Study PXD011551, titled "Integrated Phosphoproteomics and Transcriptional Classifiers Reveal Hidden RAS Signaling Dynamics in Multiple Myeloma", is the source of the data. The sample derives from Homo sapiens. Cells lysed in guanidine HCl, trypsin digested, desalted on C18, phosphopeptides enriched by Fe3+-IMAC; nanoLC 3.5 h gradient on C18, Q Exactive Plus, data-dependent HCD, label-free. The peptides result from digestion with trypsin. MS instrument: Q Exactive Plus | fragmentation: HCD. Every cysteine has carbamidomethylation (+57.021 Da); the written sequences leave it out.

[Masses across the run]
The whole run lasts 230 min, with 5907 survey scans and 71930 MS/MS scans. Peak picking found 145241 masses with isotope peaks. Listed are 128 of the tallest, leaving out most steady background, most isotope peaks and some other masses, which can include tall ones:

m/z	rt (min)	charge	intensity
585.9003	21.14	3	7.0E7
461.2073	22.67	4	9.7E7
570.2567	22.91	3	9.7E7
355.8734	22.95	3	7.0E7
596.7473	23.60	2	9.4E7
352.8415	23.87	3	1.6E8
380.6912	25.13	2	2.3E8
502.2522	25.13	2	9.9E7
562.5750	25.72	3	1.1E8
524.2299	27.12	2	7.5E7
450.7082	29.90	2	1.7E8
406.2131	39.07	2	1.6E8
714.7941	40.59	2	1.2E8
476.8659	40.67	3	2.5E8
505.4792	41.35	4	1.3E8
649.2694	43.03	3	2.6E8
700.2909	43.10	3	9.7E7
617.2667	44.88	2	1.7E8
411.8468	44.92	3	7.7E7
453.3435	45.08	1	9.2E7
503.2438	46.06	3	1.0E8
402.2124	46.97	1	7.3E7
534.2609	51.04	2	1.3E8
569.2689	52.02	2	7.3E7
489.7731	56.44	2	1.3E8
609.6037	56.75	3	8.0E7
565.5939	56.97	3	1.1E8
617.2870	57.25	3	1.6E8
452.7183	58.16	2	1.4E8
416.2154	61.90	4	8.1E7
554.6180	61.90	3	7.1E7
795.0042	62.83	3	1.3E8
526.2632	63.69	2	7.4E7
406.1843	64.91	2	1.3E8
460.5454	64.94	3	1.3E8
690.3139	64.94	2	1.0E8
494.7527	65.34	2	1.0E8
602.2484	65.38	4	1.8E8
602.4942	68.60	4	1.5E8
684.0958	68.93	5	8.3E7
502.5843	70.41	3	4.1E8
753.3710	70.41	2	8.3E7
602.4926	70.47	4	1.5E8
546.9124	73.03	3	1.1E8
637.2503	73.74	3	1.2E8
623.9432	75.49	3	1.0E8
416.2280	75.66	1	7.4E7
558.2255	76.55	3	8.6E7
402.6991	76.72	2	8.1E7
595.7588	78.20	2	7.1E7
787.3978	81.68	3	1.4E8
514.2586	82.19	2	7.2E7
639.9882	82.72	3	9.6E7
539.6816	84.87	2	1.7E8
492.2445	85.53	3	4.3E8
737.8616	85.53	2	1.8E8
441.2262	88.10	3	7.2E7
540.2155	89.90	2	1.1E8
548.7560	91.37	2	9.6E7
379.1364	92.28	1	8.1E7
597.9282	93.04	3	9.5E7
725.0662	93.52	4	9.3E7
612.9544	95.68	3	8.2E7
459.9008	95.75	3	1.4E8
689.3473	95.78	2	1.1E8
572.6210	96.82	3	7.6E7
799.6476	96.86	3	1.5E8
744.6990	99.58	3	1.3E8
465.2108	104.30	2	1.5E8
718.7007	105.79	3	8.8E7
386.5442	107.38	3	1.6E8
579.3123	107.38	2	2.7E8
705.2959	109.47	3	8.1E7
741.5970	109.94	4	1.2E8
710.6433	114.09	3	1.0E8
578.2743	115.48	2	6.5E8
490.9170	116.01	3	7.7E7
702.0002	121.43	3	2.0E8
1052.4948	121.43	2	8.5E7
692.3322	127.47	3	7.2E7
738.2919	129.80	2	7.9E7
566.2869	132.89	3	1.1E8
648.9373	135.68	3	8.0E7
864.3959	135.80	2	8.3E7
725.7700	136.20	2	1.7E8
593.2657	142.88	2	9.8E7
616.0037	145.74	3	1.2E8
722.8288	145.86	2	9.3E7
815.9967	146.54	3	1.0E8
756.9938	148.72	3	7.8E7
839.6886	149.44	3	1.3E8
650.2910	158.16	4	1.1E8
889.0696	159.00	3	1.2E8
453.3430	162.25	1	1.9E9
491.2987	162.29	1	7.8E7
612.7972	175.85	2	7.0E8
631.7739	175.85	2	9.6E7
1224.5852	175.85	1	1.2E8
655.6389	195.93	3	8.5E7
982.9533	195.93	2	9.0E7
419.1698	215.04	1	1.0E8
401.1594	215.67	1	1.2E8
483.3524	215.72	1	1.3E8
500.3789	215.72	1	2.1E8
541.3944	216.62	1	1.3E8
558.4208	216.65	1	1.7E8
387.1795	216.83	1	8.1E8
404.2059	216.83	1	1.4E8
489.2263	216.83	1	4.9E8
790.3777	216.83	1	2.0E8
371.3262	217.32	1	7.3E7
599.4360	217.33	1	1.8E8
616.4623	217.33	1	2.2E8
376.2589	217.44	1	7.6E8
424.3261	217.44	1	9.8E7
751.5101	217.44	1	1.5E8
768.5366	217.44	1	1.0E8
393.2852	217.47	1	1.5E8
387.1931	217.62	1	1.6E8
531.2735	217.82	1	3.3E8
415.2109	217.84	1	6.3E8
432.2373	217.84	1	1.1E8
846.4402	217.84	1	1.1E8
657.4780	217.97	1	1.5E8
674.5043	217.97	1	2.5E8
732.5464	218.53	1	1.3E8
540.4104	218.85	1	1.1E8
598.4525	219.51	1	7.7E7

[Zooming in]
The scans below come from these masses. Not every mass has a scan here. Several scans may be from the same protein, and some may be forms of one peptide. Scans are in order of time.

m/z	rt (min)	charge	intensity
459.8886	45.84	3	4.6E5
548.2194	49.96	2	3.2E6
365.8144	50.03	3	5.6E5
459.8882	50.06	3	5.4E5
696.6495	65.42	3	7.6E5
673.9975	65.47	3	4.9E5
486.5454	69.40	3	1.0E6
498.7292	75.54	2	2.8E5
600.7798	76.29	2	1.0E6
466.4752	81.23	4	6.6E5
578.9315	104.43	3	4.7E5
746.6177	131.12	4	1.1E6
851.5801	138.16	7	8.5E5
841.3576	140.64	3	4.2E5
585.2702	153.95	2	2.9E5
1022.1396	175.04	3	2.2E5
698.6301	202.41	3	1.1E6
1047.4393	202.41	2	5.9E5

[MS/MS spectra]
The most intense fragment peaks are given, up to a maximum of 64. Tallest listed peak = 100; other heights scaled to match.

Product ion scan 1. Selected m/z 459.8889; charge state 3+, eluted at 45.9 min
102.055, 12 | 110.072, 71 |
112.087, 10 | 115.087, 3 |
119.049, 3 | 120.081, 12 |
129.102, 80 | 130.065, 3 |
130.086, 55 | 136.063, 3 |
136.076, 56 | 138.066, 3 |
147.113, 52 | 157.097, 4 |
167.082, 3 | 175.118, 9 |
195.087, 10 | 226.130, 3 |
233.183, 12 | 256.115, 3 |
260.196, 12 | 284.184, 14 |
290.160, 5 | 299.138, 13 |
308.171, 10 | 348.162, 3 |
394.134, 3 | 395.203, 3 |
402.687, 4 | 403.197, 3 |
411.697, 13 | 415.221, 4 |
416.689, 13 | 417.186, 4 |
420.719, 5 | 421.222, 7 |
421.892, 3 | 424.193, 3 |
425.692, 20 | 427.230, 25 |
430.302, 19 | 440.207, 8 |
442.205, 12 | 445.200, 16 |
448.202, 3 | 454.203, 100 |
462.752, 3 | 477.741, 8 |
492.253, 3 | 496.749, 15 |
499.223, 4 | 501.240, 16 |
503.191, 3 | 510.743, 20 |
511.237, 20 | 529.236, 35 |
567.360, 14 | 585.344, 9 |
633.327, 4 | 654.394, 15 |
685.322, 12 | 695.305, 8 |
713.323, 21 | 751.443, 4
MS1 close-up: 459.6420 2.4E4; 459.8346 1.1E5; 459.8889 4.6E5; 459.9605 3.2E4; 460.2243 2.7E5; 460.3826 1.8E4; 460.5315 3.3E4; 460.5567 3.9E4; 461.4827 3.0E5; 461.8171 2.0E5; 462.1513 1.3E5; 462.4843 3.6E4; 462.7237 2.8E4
Best candidate: S[+79.9663]RESSPSHGLLK
Conf.: uncertain
Other possibilities: SRESS[+79.9663]PSHGLLK, outside chance; SRES[+79.9663]SPSHGLLK, outside chance
Same sequence; the site is what is uncertain.
Source protein: Deubiquitinating protein VCPIP1 (VCPIP1, Q96JH7)
Peaks accounted for, taking the likeliest candidate: 454.203 -> b9-H3PO4++, 129.102 -> y1-H2O+, 110.072 -> immonium H, 130.086 -> y1-NH3+, 147.113 -> y1+, 529.236 -> b5-H3PO4+, 427.230 -> p-H3PO4+++, 713.323 -> b7-H3PO4+, 425.692 -> b8-H3PO4++, 510.743 -> b10-H3PO4++, 430.302 -> y4+, 654.394 -> y6+, 284.184 -> y5++, 567.360 -> y5+, 260.196 -> y2+, 102.055 -> immonium E, 442.205 -> b4-H3PO4+, 308.171 -> int HGL, 195.087 -> int HG, 112.087 -> immonium R-NH3, 751.443 -> y7+, 492.253 -> int PSHGL, 395.203 -> int SHGL, 226.130 -> b2-H3PO4+, 503.191 -> b9++

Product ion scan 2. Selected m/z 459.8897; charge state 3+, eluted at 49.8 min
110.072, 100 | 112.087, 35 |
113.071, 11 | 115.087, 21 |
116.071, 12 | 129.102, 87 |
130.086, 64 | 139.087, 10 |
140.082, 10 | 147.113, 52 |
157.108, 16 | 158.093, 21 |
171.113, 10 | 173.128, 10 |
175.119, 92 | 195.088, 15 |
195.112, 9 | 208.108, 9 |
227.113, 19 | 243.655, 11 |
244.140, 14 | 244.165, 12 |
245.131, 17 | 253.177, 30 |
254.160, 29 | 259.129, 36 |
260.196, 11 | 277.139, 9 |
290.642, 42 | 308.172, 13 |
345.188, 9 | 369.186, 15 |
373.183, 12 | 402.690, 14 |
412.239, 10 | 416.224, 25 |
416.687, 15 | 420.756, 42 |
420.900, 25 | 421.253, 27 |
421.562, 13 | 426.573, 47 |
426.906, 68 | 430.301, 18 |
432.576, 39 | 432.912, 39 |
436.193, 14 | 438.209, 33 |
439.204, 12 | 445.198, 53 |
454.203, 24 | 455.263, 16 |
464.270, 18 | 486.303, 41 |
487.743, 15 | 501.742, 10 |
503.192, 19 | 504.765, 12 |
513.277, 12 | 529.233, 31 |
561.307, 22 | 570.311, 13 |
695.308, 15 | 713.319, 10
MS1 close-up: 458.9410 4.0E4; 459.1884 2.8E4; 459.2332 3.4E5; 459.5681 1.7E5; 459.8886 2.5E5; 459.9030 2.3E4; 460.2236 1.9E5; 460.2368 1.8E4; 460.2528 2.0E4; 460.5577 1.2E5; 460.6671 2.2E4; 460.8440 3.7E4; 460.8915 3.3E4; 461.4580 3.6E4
Best candidate: SRESS[+79.9663]PSHGLLK
Conf.: uncertain
Other possibilities: SRESSPS[+79.9663]HGLLK, outside chance; SRES[+79.9663]SPSHGLLK, outside chance
Same sequence; the site is what is uncertain.
Source protein: Deubiquitinating protein VCPIP1 (VCPIP1, Q96JH7)
Peaks accounted for, taking the likeliest candidate: 110.072 -> immonium H, 129.102 -> y1-H2O+, 130.086 -> y1-NH3+, 147.113 -> y1+, 112.087 -> immonium R-NH3, 529.233 -> b5-H3PO4+, 421.253 -> int HGLL, 454.203 -> b9-H3PO4++, 503.192 -> b9++, 227.113 -> b2-NH3+, 430.301 -> y4+, 244.140 -> b2+, 308.172 -> int HGL, 373.183 -> b3+, 260.196 -> y2+, 713.319 -> b7-H3PO4+, 345.188 -> a3+

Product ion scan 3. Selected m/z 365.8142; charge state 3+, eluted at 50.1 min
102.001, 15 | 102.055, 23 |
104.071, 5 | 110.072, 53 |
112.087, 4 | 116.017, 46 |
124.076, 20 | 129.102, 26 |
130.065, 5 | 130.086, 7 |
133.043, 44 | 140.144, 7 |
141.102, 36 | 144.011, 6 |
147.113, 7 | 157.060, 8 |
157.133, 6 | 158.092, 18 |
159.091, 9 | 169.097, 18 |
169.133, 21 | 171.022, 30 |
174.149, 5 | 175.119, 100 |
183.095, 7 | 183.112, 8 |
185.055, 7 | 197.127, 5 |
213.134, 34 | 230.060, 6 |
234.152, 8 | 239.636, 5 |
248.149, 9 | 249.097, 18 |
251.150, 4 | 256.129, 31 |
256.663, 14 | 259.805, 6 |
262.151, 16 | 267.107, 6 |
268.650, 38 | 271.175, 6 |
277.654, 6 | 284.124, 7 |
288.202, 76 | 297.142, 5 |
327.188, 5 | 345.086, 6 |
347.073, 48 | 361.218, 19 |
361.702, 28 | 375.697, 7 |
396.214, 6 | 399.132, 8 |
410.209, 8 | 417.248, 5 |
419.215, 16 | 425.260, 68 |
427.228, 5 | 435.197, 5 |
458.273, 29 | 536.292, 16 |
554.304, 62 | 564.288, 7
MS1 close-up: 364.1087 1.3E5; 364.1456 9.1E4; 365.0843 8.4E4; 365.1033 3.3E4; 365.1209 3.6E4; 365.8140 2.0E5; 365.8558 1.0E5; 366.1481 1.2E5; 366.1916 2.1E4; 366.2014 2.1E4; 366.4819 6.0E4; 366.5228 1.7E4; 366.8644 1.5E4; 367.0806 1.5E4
Best candidate: CDS[+79.9663]VEHLR
Conf.: secure
Other possibilities: none found
Source protein: SH3 domain-binding protein 5-like (SH3BP5L, Q7L8J4)
Peaks accounted for: 175.119 -> y1+, 288.202 -> y2+, 425.260 -> y3+, 554.304 -> y4+, 110.072 -> immonium H, 133.043 -> a1+, 268.650 -> y4-H2O++, 213.134 -> y3++, 361.702 -> y6-H3PO4++, 102.055 -> immonium E, 158.092 -> y1-NH3+, 249.097 -> int EH-H2O, 419.215 -> y7-H3PO4++, 536.292 -> y4-H2O+, 277.654 -> y4++, 267.107 -> int EH, 345.086 -> b3-H3PO4+, 271.175 -> y2-NH3+, 327.188 -> y5++, 251.150 -> int HL, 112.087 -> immonium R-NH3

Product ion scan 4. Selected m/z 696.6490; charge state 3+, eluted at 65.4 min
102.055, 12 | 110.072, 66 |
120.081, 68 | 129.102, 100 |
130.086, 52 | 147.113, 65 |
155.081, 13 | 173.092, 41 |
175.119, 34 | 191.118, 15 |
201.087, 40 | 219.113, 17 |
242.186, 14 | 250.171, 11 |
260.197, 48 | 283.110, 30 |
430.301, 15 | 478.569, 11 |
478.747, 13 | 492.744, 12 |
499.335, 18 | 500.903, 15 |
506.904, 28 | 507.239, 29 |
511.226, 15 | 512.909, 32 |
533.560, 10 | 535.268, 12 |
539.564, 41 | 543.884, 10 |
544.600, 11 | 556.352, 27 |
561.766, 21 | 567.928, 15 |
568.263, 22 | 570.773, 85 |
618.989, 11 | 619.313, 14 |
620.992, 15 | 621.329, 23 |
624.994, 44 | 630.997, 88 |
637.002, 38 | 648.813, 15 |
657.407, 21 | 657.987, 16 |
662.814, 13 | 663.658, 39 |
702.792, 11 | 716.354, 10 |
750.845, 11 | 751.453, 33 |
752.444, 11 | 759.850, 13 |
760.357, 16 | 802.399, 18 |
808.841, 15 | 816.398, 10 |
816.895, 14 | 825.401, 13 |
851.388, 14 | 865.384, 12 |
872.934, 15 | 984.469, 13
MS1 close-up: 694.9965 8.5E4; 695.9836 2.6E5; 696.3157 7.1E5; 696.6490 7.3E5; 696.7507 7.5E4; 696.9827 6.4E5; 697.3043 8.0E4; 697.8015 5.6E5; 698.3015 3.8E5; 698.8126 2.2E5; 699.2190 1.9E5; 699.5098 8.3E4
Best candidate: AEAT[+79.9663]TRSRESS[+79.9663]PSHGLLK with an M+1 precursor
Conf.: outside chance
Other possibilities: AEATTRS[+79.9663]RESS[+79.9663]PSHGLLK with an M+1 precursor, outside chance; AEATT[+79.9663]RSRESS[+79.9663]PSHGLLK with an M+1 precursor, outside chance; AEATTRSRES[+79.9663]S[+79.9663]PSHGLLK with an M+1 precursor, outside chance
Same sequence; the site is what is uncertain.
Source protein: Deubiquitinating protein VCPIP1 (VCPIP1, Q96JH7), if the peptide is right
Peaks accounted for, taking the likeliest candidate: 129.102 -> y1-H2O+, 110.072 -> immonium H, 147.113 -> y1+, 130.086 -> y1-NH3+, 260.197 -> y2+, 173.092 -> a2+, 201.087 -> b2+, 663.658 -> p-H3PO4+++, 751.453 -> y7+, 808.841 -> b15-H3PO4++, 430.301 -> y4+, 242.186 -> y2-H2O+, 492.744 -> b9-H3PO4++, 865.384 -> b16-H3PO4++, 102.055 -> immonium E

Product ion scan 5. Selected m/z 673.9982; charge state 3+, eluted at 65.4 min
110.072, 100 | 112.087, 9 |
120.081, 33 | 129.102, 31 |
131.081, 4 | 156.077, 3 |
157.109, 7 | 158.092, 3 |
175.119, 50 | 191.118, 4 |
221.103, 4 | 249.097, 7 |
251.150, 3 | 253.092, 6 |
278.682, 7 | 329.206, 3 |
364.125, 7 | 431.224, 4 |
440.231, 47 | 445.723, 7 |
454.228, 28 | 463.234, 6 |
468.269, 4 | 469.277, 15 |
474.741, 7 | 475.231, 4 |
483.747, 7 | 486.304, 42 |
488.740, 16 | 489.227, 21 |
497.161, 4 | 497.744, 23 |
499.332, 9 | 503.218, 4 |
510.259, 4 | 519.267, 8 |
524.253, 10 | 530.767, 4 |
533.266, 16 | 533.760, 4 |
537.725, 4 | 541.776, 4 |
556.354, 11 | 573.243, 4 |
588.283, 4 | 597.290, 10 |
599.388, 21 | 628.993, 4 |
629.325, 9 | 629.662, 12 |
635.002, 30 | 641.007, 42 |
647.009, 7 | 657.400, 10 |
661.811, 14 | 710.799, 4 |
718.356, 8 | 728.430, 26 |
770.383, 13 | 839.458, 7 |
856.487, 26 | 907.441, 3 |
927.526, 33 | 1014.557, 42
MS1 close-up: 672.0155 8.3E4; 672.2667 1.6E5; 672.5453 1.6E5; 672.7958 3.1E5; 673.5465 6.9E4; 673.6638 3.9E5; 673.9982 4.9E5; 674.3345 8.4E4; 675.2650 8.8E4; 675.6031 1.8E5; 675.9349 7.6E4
Best candidate: RKNS[+79.9663]TGSGHSAQELPTIR with an M+1 precursor
Conf.: probable
Other possibilities: RKNSTGS[+79.9663]GHSAQELPTIR with an M+1 precursor, outside chance; RKNST[+79.9663]GSGHSAQELPTIR with an M+1 precursor, outside chance
Same sequence; the site is what is uncertain.
Source protein: Unconventional prefoldin RPB5 interactor 1 (URI1, O94763)
Peaks accounted for, taking the likeliest candidate: 110.072 -> immonium H, 175.119 -> y1+, 641.007 -> p-H3PO4+++, 1014.557 -> y9+, 486.304 -> y4+, 927.526 -> y8+, 454.228 -> b9-H3PO4++, 856.487 -> y7+, 728.430 -> y6+, 497.744 -> b10-H3PO4++, 599.388 -> y5+, 533.266 -> b11-H3PO4++, 469.277 -> y4-NH3+, 661.811 -> b13-H3PO4++, 597.290 -> b12-H3PO4++, 112.087 -> immonium R-NH3, 718.356 -> b14-H3PO4++, 839.458 -> y7-NH3+, 157.109 -> y1-H2O+, 537.725 -> b10-H2O++, 468.269 -> b4-H3PO4+, 573.243 -> b11-H2O++, 710.799 -> b13++, 503.218 -> b9++, 158.092 -> y1-NH3+, 907.441 -> b9-H3PO4+

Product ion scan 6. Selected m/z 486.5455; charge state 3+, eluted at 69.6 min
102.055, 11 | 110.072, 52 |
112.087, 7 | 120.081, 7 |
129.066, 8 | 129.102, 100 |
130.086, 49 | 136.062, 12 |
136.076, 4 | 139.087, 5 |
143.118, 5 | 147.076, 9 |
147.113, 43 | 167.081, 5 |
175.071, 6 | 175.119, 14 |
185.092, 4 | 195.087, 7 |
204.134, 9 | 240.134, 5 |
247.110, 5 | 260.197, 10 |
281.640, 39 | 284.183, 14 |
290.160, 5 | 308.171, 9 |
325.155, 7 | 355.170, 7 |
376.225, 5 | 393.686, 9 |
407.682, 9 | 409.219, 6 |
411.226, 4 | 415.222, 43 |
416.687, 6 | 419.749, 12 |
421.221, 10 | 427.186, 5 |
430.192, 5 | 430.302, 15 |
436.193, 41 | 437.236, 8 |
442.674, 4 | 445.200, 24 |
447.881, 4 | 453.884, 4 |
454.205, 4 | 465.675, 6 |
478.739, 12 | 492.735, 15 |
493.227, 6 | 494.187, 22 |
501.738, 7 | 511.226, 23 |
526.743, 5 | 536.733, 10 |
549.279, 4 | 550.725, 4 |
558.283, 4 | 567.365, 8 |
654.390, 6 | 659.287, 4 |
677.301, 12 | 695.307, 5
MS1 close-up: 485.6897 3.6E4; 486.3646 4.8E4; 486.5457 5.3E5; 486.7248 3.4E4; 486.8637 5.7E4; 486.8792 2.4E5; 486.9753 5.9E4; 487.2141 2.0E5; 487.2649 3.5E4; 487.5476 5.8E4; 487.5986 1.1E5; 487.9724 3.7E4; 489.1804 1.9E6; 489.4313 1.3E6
Best candidate: S[+79.9663]RESS[+79.9663]PSHGLLK
Conf.: uncertain
Other possibilities: SRES[+79.9663]S[+79.9663]PSHGLLK, outside chance; S[+79.9663]RES[+79.9663]SPSHGLLK, outside chance
Same sequence; the site is what is uncertain.
Source protein: Deubiquitinating protein VCPIP1 (VCPIP1, Q96JH7)
Peaks accounted for, taking the likeliest candidate: 129.102 -> y1-H2O+, 110.072 -> immonium H, 130.086 -> y1-NH3+, 147.113 -> y1+, 494.187 -> b9-H3PO4++, 430.302 -> y4+, 284.183 -> y5++, 102.055 -> immonium E, 260.197 -> y2+, 308.171 -> int HGL, 567.365 -> y5+, 112.087 -> immonium R-NH3, 355.170 -> b3-H3PO4+, 465.675 -> b8-H3PO4++, 654.390 -> y6+, 376.225 -> y7++, 550.725 -> b10-H3PO4++, 453.884 -> p-H3PO4+++

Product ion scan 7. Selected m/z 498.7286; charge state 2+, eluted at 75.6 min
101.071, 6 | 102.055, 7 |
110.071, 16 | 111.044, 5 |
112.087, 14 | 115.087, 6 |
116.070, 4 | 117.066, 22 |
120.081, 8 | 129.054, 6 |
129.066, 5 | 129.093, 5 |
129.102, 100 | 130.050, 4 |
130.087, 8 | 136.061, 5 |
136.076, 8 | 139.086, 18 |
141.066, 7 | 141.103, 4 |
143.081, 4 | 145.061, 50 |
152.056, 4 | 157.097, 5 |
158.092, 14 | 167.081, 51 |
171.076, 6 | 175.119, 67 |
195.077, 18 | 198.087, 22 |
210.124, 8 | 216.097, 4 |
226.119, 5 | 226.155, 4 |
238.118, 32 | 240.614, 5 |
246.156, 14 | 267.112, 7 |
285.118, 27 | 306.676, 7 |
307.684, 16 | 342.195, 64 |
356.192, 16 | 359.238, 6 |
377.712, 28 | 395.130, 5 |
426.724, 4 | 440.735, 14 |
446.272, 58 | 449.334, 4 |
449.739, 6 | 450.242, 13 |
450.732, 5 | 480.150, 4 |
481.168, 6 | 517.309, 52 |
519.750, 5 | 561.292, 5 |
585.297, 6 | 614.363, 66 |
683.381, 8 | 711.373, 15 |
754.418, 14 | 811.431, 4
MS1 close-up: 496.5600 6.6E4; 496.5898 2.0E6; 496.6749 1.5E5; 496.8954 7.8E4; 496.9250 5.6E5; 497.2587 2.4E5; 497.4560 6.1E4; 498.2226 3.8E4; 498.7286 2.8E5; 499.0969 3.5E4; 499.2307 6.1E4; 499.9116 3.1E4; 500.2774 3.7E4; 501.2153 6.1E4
Best candidate: SGAS[+79.9663]PASLAR
Conf.: secure
Other possibilities: none found
Source protein: Isoform 2 of TOX high mobility group box family member 2 (TOX2, Q96NM4-2) (or a close relative)
Peaks accounted for: 175.119 -> y1+, 614.363 -> y6+, 342.195 -> y7-H3PO4++, 446.272 -> y4+, 517.309 -> y5+, 145.061 -> b2+, 377.712 -> y8-H3PO4++, 285.118 -> b4-H3PO4+, 117.066 -> a2+, 198.087 -> b3-H2O+, 307.684 -> y6++, 754.418 -> y8-H3PO4+, 112.087 -> immonium R-NH3, 158.092 -> y1-NH3+, 246.156 -> y2+, 683.381 -> y7-H3PO4+, 359.238 -> y3+, 449.739 -> p-H3PO4++, 101.071 -> int GA-CO, 129.066 -> int GA, 480.150 -> b5+, 216.097 -> b3+

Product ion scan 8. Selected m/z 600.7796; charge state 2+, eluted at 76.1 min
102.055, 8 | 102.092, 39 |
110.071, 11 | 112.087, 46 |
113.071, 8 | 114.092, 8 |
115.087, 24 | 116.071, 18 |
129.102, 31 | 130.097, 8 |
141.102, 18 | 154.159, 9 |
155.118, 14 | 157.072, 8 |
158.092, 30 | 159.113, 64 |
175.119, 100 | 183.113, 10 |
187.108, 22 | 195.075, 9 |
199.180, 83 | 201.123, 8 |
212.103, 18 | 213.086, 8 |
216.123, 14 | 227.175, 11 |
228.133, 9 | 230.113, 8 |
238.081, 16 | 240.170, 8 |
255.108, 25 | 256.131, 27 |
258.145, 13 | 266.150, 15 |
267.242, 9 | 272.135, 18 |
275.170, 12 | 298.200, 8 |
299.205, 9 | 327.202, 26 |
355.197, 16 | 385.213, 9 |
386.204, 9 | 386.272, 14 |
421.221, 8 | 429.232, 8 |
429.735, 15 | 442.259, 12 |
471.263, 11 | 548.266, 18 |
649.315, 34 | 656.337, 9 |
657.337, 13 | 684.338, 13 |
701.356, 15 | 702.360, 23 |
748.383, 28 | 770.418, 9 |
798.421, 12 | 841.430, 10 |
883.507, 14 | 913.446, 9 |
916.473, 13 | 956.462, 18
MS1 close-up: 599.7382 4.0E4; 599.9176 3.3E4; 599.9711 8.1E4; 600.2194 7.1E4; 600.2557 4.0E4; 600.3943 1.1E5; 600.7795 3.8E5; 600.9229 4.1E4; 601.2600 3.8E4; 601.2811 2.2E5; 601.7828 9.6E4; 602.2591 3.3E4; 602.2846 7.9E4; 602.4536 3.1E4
Best candidate: SVS[+79.9663]VVTGSEQK
Conf.: secure
Other possibilities: none found
Source protein: Centrosomal protein of 131 kDa (CEP131, Q9UPN4)
Peaks accounted for: 159.113 -> a2+, 649.315 -> y6+, 129.102 -> y1-H2O+, 748.383 -> y7+, 256.131 -> b3-H3PO4+, 187.108 -> b2+, 956.462 -> b10-H3PO4+, 548.266 -> y5+, 355.197 -> b4-H3PO4+, 916.473 -> y9-H3PO4+, 258.145 -> y2-NH3+, 275.170 -> y2+, 386.204 -> y3-H2O+, 102.055 -> immonium E

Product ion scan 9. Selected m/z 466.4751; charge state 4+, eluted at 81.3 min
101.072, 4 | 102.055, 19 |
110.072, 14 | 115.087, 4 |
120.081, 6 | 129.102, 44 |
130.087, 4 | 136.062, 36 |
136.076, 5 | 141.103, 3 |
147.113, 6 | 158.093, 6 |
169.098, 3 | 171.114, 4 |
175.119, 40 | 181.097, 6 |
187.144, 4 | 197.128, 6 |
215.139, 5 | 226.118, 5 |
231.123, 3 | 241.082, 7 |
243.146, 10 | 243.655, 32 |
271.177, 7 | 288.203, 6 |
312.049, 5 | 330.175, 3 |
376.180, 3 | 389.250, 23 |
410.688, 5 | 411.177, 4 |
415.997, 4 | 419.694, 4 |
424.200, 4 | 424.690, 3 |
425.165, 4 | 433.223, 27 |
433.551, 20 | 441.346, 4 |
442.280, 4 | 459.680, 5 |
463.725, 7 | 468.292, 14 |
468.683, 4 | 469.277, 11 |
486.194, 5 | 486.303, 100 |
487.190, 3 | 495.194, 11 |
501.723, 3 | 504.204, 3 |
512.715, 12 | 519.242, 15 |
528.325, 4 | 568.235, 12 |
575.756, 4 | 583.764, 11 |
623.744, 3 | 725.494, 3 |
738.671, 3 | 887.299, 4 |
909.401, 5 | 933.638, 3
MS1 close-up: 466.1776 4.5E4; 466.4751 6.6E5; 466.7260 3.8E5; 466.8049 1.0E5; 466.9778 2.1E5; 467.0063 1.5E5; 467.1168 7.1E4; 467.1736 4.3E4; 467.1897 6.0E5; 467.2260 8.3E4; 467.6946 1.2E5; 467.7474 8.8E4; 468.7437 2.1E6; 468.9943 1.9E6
Best candidate: KNSTGS[+79.9663]GHSAQELPTIR
Conf.: uncertain
Other possibilities: KNST[+79.9663]GSGHSAQELPTIR, outside chance; KNS[+79.9663]TGSGHSAQELPTIR, outside chance
Same sequence; the site is what is uncertain.
Source protein: Unconventional prefoldin RPB5 interactor 1 (URI1, O94763)
Peaks accounted for, taking the likeliest candidate: 486.303 -> y4+, 175.119 -> y1+, 243.655 -> y4++, 389.250 -> y3+, 102.055 -> immonium E, 519.242 -> b11-H3PO4++, 110.072 -> immonium H, 468.292 -> y4-H2O+, 568.235 -> b11++, 583.764 -> b12-H3PO4++, 495.194 -> b10-H2O++, 469.277 -> y4-NH3+, 243.146 -> b2+, 271.177 -> y2-NH3+, 288.203 -> y2+, 158.093 -> y1-NH3+, 197.128 -> int TI-H2O, 459.680 -> b9-H2O++, 226.118 -> b2-NH3+, 215.139 -> int TI, 468.683 -> b9++, 187.144 -> int TI-CO, 101.072 -> immonium Q, 425.165 -> b8++, 419.694 -> b9-H3PO4++, 623.744 -> b12-H2O++, 376.180 -> b8-H3PO4++, 504.204 -> b10++, 330.175 -> b3+

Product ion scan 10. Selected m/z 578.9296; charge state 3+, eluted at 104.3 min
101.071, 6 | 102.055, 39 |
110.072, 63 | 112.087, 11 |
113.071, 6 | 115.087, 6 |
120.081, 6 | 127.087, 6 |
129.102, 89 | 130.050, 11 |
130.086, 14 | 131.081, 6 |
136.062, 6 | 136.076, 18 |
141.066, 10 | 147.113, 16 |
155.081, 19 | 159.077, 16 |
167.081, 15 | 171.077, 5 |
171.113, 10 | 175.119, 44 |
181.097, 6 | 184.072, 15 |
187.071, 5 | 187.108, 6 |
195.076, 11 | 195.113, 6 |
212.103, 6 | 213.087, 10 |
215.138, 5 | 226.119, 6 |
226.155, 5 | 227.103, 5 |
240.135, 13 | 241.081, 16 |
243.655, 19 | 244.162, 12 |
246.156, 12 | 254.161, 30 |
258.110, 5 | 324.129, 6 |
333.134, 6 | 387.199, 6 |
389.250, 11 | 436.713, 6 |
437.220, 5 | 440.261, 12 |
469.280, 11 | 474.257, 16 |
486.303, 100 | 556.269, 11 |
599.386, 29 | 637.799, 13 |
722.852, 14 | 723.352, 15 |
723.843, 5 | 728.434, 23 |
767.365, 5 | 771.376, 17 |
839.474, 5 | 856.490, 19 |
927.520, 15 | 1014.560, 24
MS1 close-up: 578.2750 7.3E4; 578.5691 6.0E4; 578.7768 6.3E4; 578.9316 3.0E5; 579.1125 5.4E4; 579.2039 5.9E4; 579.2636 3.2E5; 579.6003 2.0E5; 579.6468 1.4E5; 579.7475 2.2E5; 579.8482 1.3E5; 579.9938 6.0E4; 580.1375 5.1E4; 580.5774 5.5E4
Best candidate: NS[+79.9663]TGSGHSAQELPTIR
Conf.: uncertain
Other possibilities: NSTGS[+79.9663]GHSAQELPTIR, outside chance; NST[+79.9663]GSGHSAQELPTIR, outside chance
Same sequence; the site is what is uncertain.
Source protein: Unconventional prefoldin RPB5 interactor 1 (URI1, O94763)
Peaks accounted for, taking the likeliest candidate: 486.303 -> y4+, 110.072 -> immonium H, 175.119 -> y1+, 102.055 -> immonium E, 599.386 -> y5+, 1014.560 -> y9+, 728.434 -> y6+, 856.490 -> y7+, 243.655 -> y4++, 927.520 -> y8+, 184.072 -> b2-H3PO4+, 112.087 -> immonium R-NH3, 469.280 -> y4-NH3+, 389.250 -> y3+, 101.071 -> immonium Q

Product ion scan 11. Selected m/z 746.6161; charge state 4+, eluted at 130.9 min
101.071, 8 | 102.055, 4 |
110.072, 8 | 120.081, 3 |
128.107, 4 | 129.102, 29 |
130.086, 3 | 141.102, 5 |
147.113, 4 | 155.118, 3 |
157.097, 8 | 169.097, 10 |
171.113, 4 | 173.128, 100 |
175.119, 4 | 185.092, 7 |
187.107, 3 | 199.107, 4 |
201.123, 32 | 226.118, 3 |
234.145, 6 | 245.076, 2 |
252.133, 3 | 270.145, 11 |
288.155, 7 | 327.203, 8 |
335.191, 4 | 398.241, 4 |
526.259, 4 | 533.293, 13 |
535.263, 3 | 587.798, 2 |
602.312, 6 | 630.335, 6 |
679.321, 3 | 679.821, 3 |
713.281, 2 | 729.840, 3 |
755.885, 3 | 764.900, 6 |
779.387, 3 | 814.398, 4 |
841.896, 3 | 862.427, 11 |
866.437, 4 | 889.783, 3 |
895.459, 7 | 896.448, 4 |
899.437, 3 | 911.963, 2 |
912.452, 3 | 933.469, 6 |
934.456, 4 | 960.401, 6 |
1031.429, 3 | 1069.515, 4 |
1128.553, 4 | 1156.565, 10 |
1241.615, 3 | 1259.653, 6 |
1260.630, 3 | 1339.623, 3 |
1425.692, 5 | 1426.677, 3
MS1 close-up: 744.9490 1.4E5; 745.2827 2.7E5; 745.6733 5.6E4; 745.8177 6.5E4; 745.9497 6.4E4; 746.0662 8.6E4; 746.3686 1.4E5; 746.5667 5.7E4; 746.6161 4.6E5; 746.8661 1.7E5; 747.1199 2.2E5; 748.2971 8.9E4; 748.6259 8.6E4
Best candidate: TVSPSTIRDGPSSAPATPTKAPYS[+79.9663]PTTSK with an M+1 precursor
Conf.: probable
Other possibilities: none found
Source protein: Deubiquitinating protein VCPIP1 (VCPIP1, Q96JH7)
Peaks accounted for: 173.128 -> a2+, 201.123 -> b2+, 129.102 -> y1-H2O+, 533.293 -> y5+, 862.427 -> y8-H3PO4+, 270.145 -> b3-H2O+, 169.097 -> int AP, 327.203 -> int PTK, 157.097 -> int SP-CO, 185.092 -> int SP, 288.155 -> b3+, 234.145 -> y2+, 764.900 -> y15-H3PO4++, 933.469 -> y9-H3PO4+, 630.335 -> y12-H3PO4++, 1259.653 -> y12-H3PO4+, 960.401 -> y8+, 602.312 -> y6-H3PO4+, 141.102 -> int AP-CO, 199.107 -> int TP, 147.113 -> y1+, 171.113 -> int TP-CO, 335.191 -> y3+, 398.241 -> int PTKA, 130.086 -> y1-NH3+, 187.107 -> int VS, 679.821 -> y12++ isotope, 679.321 -> y12++, 1031.429 -> y9+, 1339.623 -> b14-NH3+, 729.840 -> y13++, 912.452 -> b19++

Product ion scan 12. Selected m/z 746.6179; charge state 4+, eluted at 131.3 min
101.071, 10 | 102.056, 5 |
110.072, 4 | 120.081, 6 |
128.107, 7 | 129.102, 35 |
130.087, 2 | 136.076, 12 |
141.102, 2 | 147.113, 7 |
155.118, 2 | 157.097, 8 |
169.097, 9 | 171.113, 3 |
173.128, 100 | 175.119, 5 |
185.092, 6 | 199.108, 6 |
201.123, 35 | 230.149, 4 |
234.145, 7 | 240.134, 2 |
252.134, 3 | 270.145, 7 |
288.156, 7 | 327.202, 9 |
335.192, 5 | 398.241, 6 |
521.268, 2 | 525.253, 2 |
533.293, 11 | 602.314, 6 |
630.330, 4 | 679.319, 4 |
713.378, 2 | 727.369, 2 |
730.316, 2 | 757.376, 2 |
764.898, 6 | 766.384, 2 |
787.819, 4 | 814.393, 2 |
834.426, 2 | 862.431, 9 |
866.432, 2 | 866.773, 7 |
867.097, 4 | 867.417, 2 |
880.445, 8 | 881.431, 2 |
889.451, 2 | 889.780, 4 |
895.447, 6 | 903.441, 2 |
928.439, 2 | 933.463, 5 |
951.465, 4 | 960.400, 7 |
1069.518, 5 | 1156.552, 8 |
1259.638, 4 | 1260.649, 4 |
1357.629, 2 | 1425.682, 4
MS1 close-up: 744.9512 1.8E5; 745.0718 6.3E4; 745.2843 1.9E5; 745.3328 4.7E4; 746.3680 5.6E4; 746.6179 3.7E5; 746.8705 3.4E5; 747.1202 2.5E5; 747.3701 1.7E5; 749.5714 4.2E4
Best candidate: TVSPSTIRDGPSSAPATPTKAPYS[+79.9663]PTTSK with an M+1 precursor
Conf.: probable
Other possibilities: none found
Source protein: Deubiquitinating protein VCPIP1 (VCPIP1, Q96JH7)
Peaks accounted for: 173.128 -> a2+, 201.123 -> b2+, 129.102 -> y1-H2O+, 136.076 -> immonium Y, 533.293 -> y5+, 862.431 -> y8-H3PO4+, 169.097 -> int AP, 327.202 -> int PTK, 157.097 -> int SP-CO, 288.156 -> b3+, 234.145 -> y2+, 270.145 -> b3-H2O+, 960.400 -> y8+, 147.113 -> y1+, 199.108 -> int TP, 602.314 -> y6-H3PO4+, 764.898 -> y15-H3PO4++, 185.092 -> int SP, 398.241 -> int PTKA, 933.463 -> y9-H3PO4+, 335.192 -> y3+, 630.330 -> y12-H3PO4++, 679.319 -> y12++, 230.149 -> int TK, 171.113 -> int TP-CO, 141.102 -> int AP-CO, 727.369 -> b15++, 240.134 -> int APA, 1357.629 -> y12+, 130.087 -> y1-NH3+

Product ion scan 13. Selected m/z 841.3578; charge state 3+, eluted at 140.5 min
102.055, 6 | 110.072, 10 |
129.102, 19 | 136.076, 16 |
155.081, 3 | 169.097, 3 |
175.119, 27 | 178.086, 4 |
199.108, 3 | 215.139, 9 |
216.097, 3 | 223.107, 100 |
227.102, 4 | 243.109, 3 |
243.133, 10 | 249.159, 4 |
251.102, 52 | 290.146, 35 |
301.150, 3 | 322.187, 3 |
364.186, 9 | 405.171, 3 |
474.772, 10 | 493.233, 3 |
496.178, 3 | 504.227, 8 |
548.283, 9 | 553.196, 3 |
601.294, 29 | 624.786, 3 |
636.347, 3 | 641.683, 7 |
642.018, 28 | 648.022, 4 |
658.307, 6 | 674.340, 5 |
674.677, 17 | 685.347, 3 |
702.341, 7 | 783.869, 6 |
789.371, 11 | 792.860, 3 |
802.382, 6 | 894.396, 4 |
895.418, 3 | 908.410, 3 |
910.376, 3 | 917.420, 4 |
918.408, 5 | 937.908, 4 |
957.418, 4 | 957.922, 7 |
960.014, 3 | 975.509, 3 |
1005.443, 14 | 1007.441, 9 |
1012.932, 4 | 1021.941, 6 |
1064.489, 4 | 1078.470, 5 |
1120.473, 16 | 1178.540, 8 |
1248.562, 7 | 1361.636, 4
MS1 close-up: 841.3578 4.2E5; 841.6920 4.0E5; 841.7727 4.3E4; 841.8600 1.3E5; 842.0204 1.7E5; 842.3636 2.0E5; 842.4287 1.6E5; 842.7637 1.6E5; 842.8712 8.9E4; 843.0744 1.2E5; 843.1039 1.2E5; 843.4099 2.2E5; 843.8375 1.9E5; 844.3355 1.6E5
Best candidate: SYLEGSS[+79.9663]DNQLKDSESTPVDDR
Conf.: favoured
Other possibilities: SYLEGS[+79.9663]SDNQLKDSESTPVDDR, outside chance
Same sequence; the site is what is uncertain.
Source protein: Probable ATP-dependent RNA helicase DDX20 (DDX20, Q9UHI6)
Peaks accounted for, taking the likeliest candidate: 223.107 -> a2+, 251.102 -> b2+, 290.146 -> y2+, 601.294 -> y5+, 175.119 -> y1+, 1120.473 -> y10+, 136.076 -> immonium Y, 1005.443 -> y9+, 789.371 -> y7+, 243.133 -> int LE, 364.186 -> b3+, 215.139 -> int LE-CO, 1248.562 -> y11+, 702.341 -> y6+, 802.382 -> y14++, 102.055 -> immonium E, 918.408 -> y8+, 894.396 -> y16-H3PO4++, 1361.636 -> y12+, 937.908 -> y17-H3PO4++, 301.150 -> y5++, 405.171 -> y3+, 493.233 -> b4+, 243.109 -> int NQ, 624.786 -> y11++, 199.108 -> int TP

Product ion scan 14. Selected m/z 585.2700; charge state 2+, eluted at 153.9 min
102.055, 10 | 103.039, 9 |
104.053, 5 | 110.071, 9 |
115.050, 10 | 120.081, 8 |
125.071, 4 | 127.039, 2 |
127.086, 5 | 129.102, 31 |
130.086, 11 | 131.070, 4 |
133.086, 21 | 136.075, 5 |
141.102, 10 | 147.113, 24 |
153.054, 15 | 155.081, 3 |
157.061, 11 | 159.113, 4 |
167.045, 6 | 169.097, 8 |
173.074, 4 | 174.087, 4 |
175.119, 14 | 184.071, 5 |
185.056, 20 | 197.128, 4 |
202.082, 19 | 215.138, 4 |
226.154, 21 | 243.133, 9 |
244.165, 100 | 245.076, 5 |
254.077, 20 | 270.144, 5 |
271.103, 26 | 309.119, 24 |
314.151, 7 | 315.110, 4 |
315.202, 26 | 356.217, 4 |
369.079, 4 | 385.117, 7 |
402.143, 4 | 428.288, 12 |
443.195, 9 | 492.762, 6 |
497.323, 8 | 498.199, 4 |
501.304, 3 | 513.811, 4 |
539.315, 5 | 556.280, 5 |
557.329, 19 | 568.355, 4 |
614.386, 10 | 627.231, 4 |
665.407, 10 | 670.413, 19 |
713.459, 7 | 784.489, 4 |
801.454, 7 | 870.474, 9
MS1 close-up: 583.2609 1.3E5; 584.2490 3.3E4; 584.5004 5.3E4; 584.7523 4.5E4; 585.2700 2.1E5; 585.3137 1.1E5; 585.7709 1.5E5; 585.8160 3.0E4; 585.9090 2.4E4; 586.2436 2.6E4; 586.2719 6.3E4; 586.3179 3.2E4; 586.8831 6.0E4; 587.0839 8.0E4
Best candidate: SNS[+79.9663]MLELAPK
Conf.: secure
Other possibilities: none found
Source protein: Cingulin (CGN, Q9P2M7)
Peaks accounted for: 244.165 -> y2+, 129.102 -> y1-H2O+, 315.202 -> y3+, 271.103 -> b3-H3PO4+, 147.113 -> y1+, 226.154 -> y2-H2O+, 185.056 -> b2-NH3+, 557.329 -> y5+, 202.082 -> b2+, 670.413 -> y6+, 428.288 -> y4+, 130.086 -> y1-NH3+, 141.102 -> int AP-CO, 102.055 -> immonium E, 870.474 -> y8-H3PO4+, 243.133 -> int LE, 169.097 -> int AP, 801.454 -> y7+, 492.762 -> y9-H3PO4++, 104.053 -> immonium M, 184.071 -> b2-H2O+, 539.315 -> y5-H2O+, 356.217 -> int LEL, 402.143 -> b4-H3PO4+, 369.079 -> b3+, 215.138 -> int LE-CO, 174.087 -> a2+

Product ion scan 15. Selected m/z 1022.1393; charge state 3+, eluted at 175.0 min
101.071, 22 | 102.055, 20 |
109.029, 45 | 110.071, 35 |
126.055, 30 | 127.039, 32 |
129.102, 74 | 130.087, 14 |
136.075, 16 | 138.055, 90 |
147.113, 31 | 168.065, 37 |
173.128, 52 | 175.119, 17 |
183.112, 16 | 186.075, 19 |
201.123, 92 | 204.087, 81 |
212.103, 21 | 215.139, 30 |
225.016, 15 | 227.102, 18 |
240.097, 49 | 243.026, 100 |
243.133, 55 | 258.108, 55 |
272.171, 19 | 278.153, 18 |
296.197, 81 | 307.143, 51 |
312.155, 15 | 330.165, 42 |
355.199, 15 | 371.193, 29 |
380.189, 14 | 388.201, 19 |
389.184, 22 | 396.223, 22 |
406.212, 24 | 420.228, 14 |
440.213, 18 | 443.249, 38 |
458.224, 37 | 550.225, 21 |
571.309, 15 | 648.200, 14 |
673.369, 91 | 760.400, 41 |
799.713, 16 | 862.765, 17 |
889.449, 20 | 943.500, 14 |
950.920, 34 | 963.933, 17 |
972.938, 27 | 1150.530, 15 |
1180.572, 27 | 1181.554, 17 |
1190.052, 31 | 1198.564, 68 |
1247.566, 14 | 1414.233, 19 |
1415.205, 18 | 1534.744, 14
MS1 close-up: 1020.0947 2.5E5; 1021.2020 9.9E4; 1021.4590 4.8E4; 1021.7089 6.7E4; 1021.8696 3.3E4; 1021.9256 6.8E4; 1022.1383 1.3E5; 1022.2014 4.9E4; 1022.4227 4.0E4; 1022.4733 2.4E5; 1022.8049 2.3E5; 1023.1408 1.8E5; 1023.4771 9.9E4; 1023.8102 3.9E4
Best candidate: ISLEQPPNGSDT[+79.9663]PNPEKYQESPGIQMK
Conf.: probable
Other possibilities: none found
Source protein: Probable ATP-dependent RNA helicase DDX20 (DDX20, Q9UHI6)
Peaks accounted for: 201.123 -> b2+, 673.369 -> y6+, 296.197 -> b3-H2O+, 129.102 -> y1-H2O+, 1198.564 -> y22-H3PO4++, 173.128 -> a2+, 330.165 -> int SLE, 760.400 -> y7+, 443.249 -> b4+, 458.224 -> int SLEQ, 147.113 -> y1+, 371.193 -> int LEQ, 1180.572 -> y10+, 406.212 -> y3+, 101.071 -> immonium Q, 389.184 -> y3-NH3+, 396.223 -> int PGIQ, 889.449 -> y8+, 102.055 -> immonium E, 388.201 -> y3-H2O+, 278.153 -> y2+, 963.933 -> y16++, 136.075 -> immonium Y, 183.112 -> b2-H2O+, 312.155 -> int SLE-H2O, 355.199 -> int PEK, 571.309 -> b5+, 1534.744 -> y13+, 130.087 -> y1-NH3+

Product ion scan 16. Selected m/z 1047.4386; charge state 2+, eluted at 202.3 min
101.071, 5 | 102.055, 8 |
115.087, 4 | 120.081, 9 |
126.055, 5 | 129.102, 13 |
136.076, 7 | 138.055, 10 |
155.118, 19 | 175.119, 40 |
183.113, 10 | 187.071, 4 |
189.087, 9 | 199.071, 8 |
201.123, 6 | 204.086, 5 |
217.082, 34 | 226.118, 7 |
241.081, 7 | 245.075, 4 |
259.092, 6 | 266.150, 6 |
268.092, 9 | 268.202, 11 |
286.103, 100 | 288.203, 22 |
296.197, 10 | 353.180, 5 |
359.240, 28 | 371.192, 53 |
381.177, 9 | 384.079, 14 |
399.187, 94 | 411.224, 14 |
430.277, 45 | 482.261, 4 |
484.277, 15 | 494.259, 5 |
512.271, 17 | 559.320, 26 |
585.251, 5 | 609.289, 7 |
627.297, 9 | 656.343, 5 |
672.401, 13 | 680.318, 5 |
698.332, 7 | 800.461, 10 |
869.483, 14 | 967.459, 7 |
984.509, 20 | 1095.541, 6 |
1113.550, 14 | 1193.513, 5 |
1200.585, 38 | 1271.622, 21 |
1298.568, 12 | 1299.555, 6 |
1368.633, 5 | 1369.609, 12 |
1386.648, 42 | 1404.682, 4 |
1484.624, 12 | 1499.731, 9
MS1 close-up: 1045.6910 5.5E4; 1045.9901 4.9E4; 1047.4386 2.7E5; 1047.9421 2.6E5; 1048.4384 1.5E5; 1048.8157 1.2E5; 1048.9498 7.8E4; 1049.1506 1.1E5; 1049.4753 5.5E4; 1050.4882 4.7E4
Best candidate: SES[+79.9663]LIDASEDS[+79.9663]QLEAAIR
Conf.: secure
Other possibilities: none found
Source protein: UBX domain-containing protein 7 (UBXN7, O94888)
Peaks accounted for: 286.103 -> b3-H3PO4+, 399.187 -> b4-H3PO4+, 371.192 -> int QLE, 430.277 -> y4+, 1386.648 -> y13-H3PO4+, 175.119 -> y1+, 1200.585 -> y11-H3PO4+, 217.082 -> b2+, 359.240 -> y3+, 559.320 -> y5+, 288.203 -> y2+, 1271.622 -> y12-H3PO4+, 984.509 -> y9-H3PO4+, 512.271 -> b5-H3PO4+, 1113.550 -> y10-H3PO4+, 869.483 -> y8-H3PO4+, 384.079 -> b3+, 672.401 -> y6+, 1369.609 -> y12+, 1484.624 -> y13+, 1298.568 -> y11+, 800.461 -> y7+, 1499.731 -> y14-H3PO4+, 627.297 -> b6-H3PO4+, 189.087 -> a2+, 102.055 -> immonium E, 199.071 -> b2-H2O+, 967.459 -> y8+, 698.332 -> b7-H3PO4+, 101.071 -> immonium Q, 1193.513 -> y10-H2O+, 353.180 -> int QLE-H2O, 187.071 -> int DA, 245.075 -> int ED

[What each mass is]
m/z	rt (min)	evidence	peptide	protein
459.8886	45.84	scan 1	S[+79.9663]RESSPSHGLLK (site uncertain)	VCPIP1
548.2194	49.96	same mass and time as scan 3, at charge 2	CDS[+79.9663]VEHLR	SH3BP5L
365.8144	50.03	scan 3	CDS[+79.9663]VEHLR	SH3BP5L
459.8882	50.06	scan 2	SRESS[+79.9663]PSHGLLK (site uncertain)	VCPIP1
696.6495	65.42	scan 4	AEAT[+79.9663]TRSRESS[+79.9663]PSHGLLK with an M+1 precursor (only a guess)	VCPIP1, if the peptide is right
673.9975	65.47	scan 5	RKNS[+79.9663]TGSGHSAQELPTIR with an M+1 precursor (site uncertain)	URI1
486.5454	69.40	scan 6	S[+79.9663]RESS[+79.9663]PSHGLLK (site uncertain)	VCPIP1
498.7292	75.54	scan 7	SGAS[+79.9663]PASLAR	TOX2 (or a close relative)
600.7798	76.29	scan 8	SVS[+79.9663]VVTGSEQK	CEP131
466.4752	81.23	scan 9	KNSTGS[+79.9663]GHSAQELPTIR (site uncertain)	URI1
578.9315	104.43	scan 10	NS[+79.9663]TGSGHSAQELPTIR (site uncertain)	URI1
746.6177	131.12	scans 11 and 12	TVSPSTIRDGPSSAPATPTKAPYS[+79.9663]PTTSK with an M+1 precursor	VCPIP1
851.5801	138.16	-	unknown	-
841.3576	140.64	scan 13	SYLEGSS[+79.9663]DNQLKDSESTPVDDR (site uncertain)	DDX20
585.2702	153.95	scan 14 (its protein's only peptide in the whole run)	SNS[+79.9663]MLELAPK	CGN (rests on one peptide)
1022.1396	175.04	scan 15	ISLEQPPNGSDT[+79.9663]PNPEKYQESPGIQMK	DDX20
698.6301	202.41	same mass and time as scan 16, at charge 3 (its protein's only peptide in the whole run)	SES[+79.9663]LIDASEDS[+79.9663]QLEAAIR	UBXN7 (rests on one peptide)
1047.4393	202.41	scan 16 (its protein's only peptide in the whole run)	SES[+79.9663]LIDASEDS[+79.9663]QLEAAIR	UBXN7 (rests on one peptide)

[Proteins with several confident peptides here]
- Scans 1, 2, 6, 11 and 12: 2 peptides of Deubiquitinating protein VCPIP1 (VCPIP1, Q96JH7). These scans cover residues 745-773 and 994-1005 of its 1222 residues. Scan 4 may belong here too.
- Scans 5, 9 and 10: 3 peptides of Unconventional prefoldin RPB5 interactor 1 (URI1, O94763). These scans cover residues 369-386 of its 535 residues.
- Scans 13 and 15: 2 peptides of Probable ATP-dependent RNA helicase DDX20 (DDX20, Q9UHI6). These scans cover residues 672-720 of its 824 residues.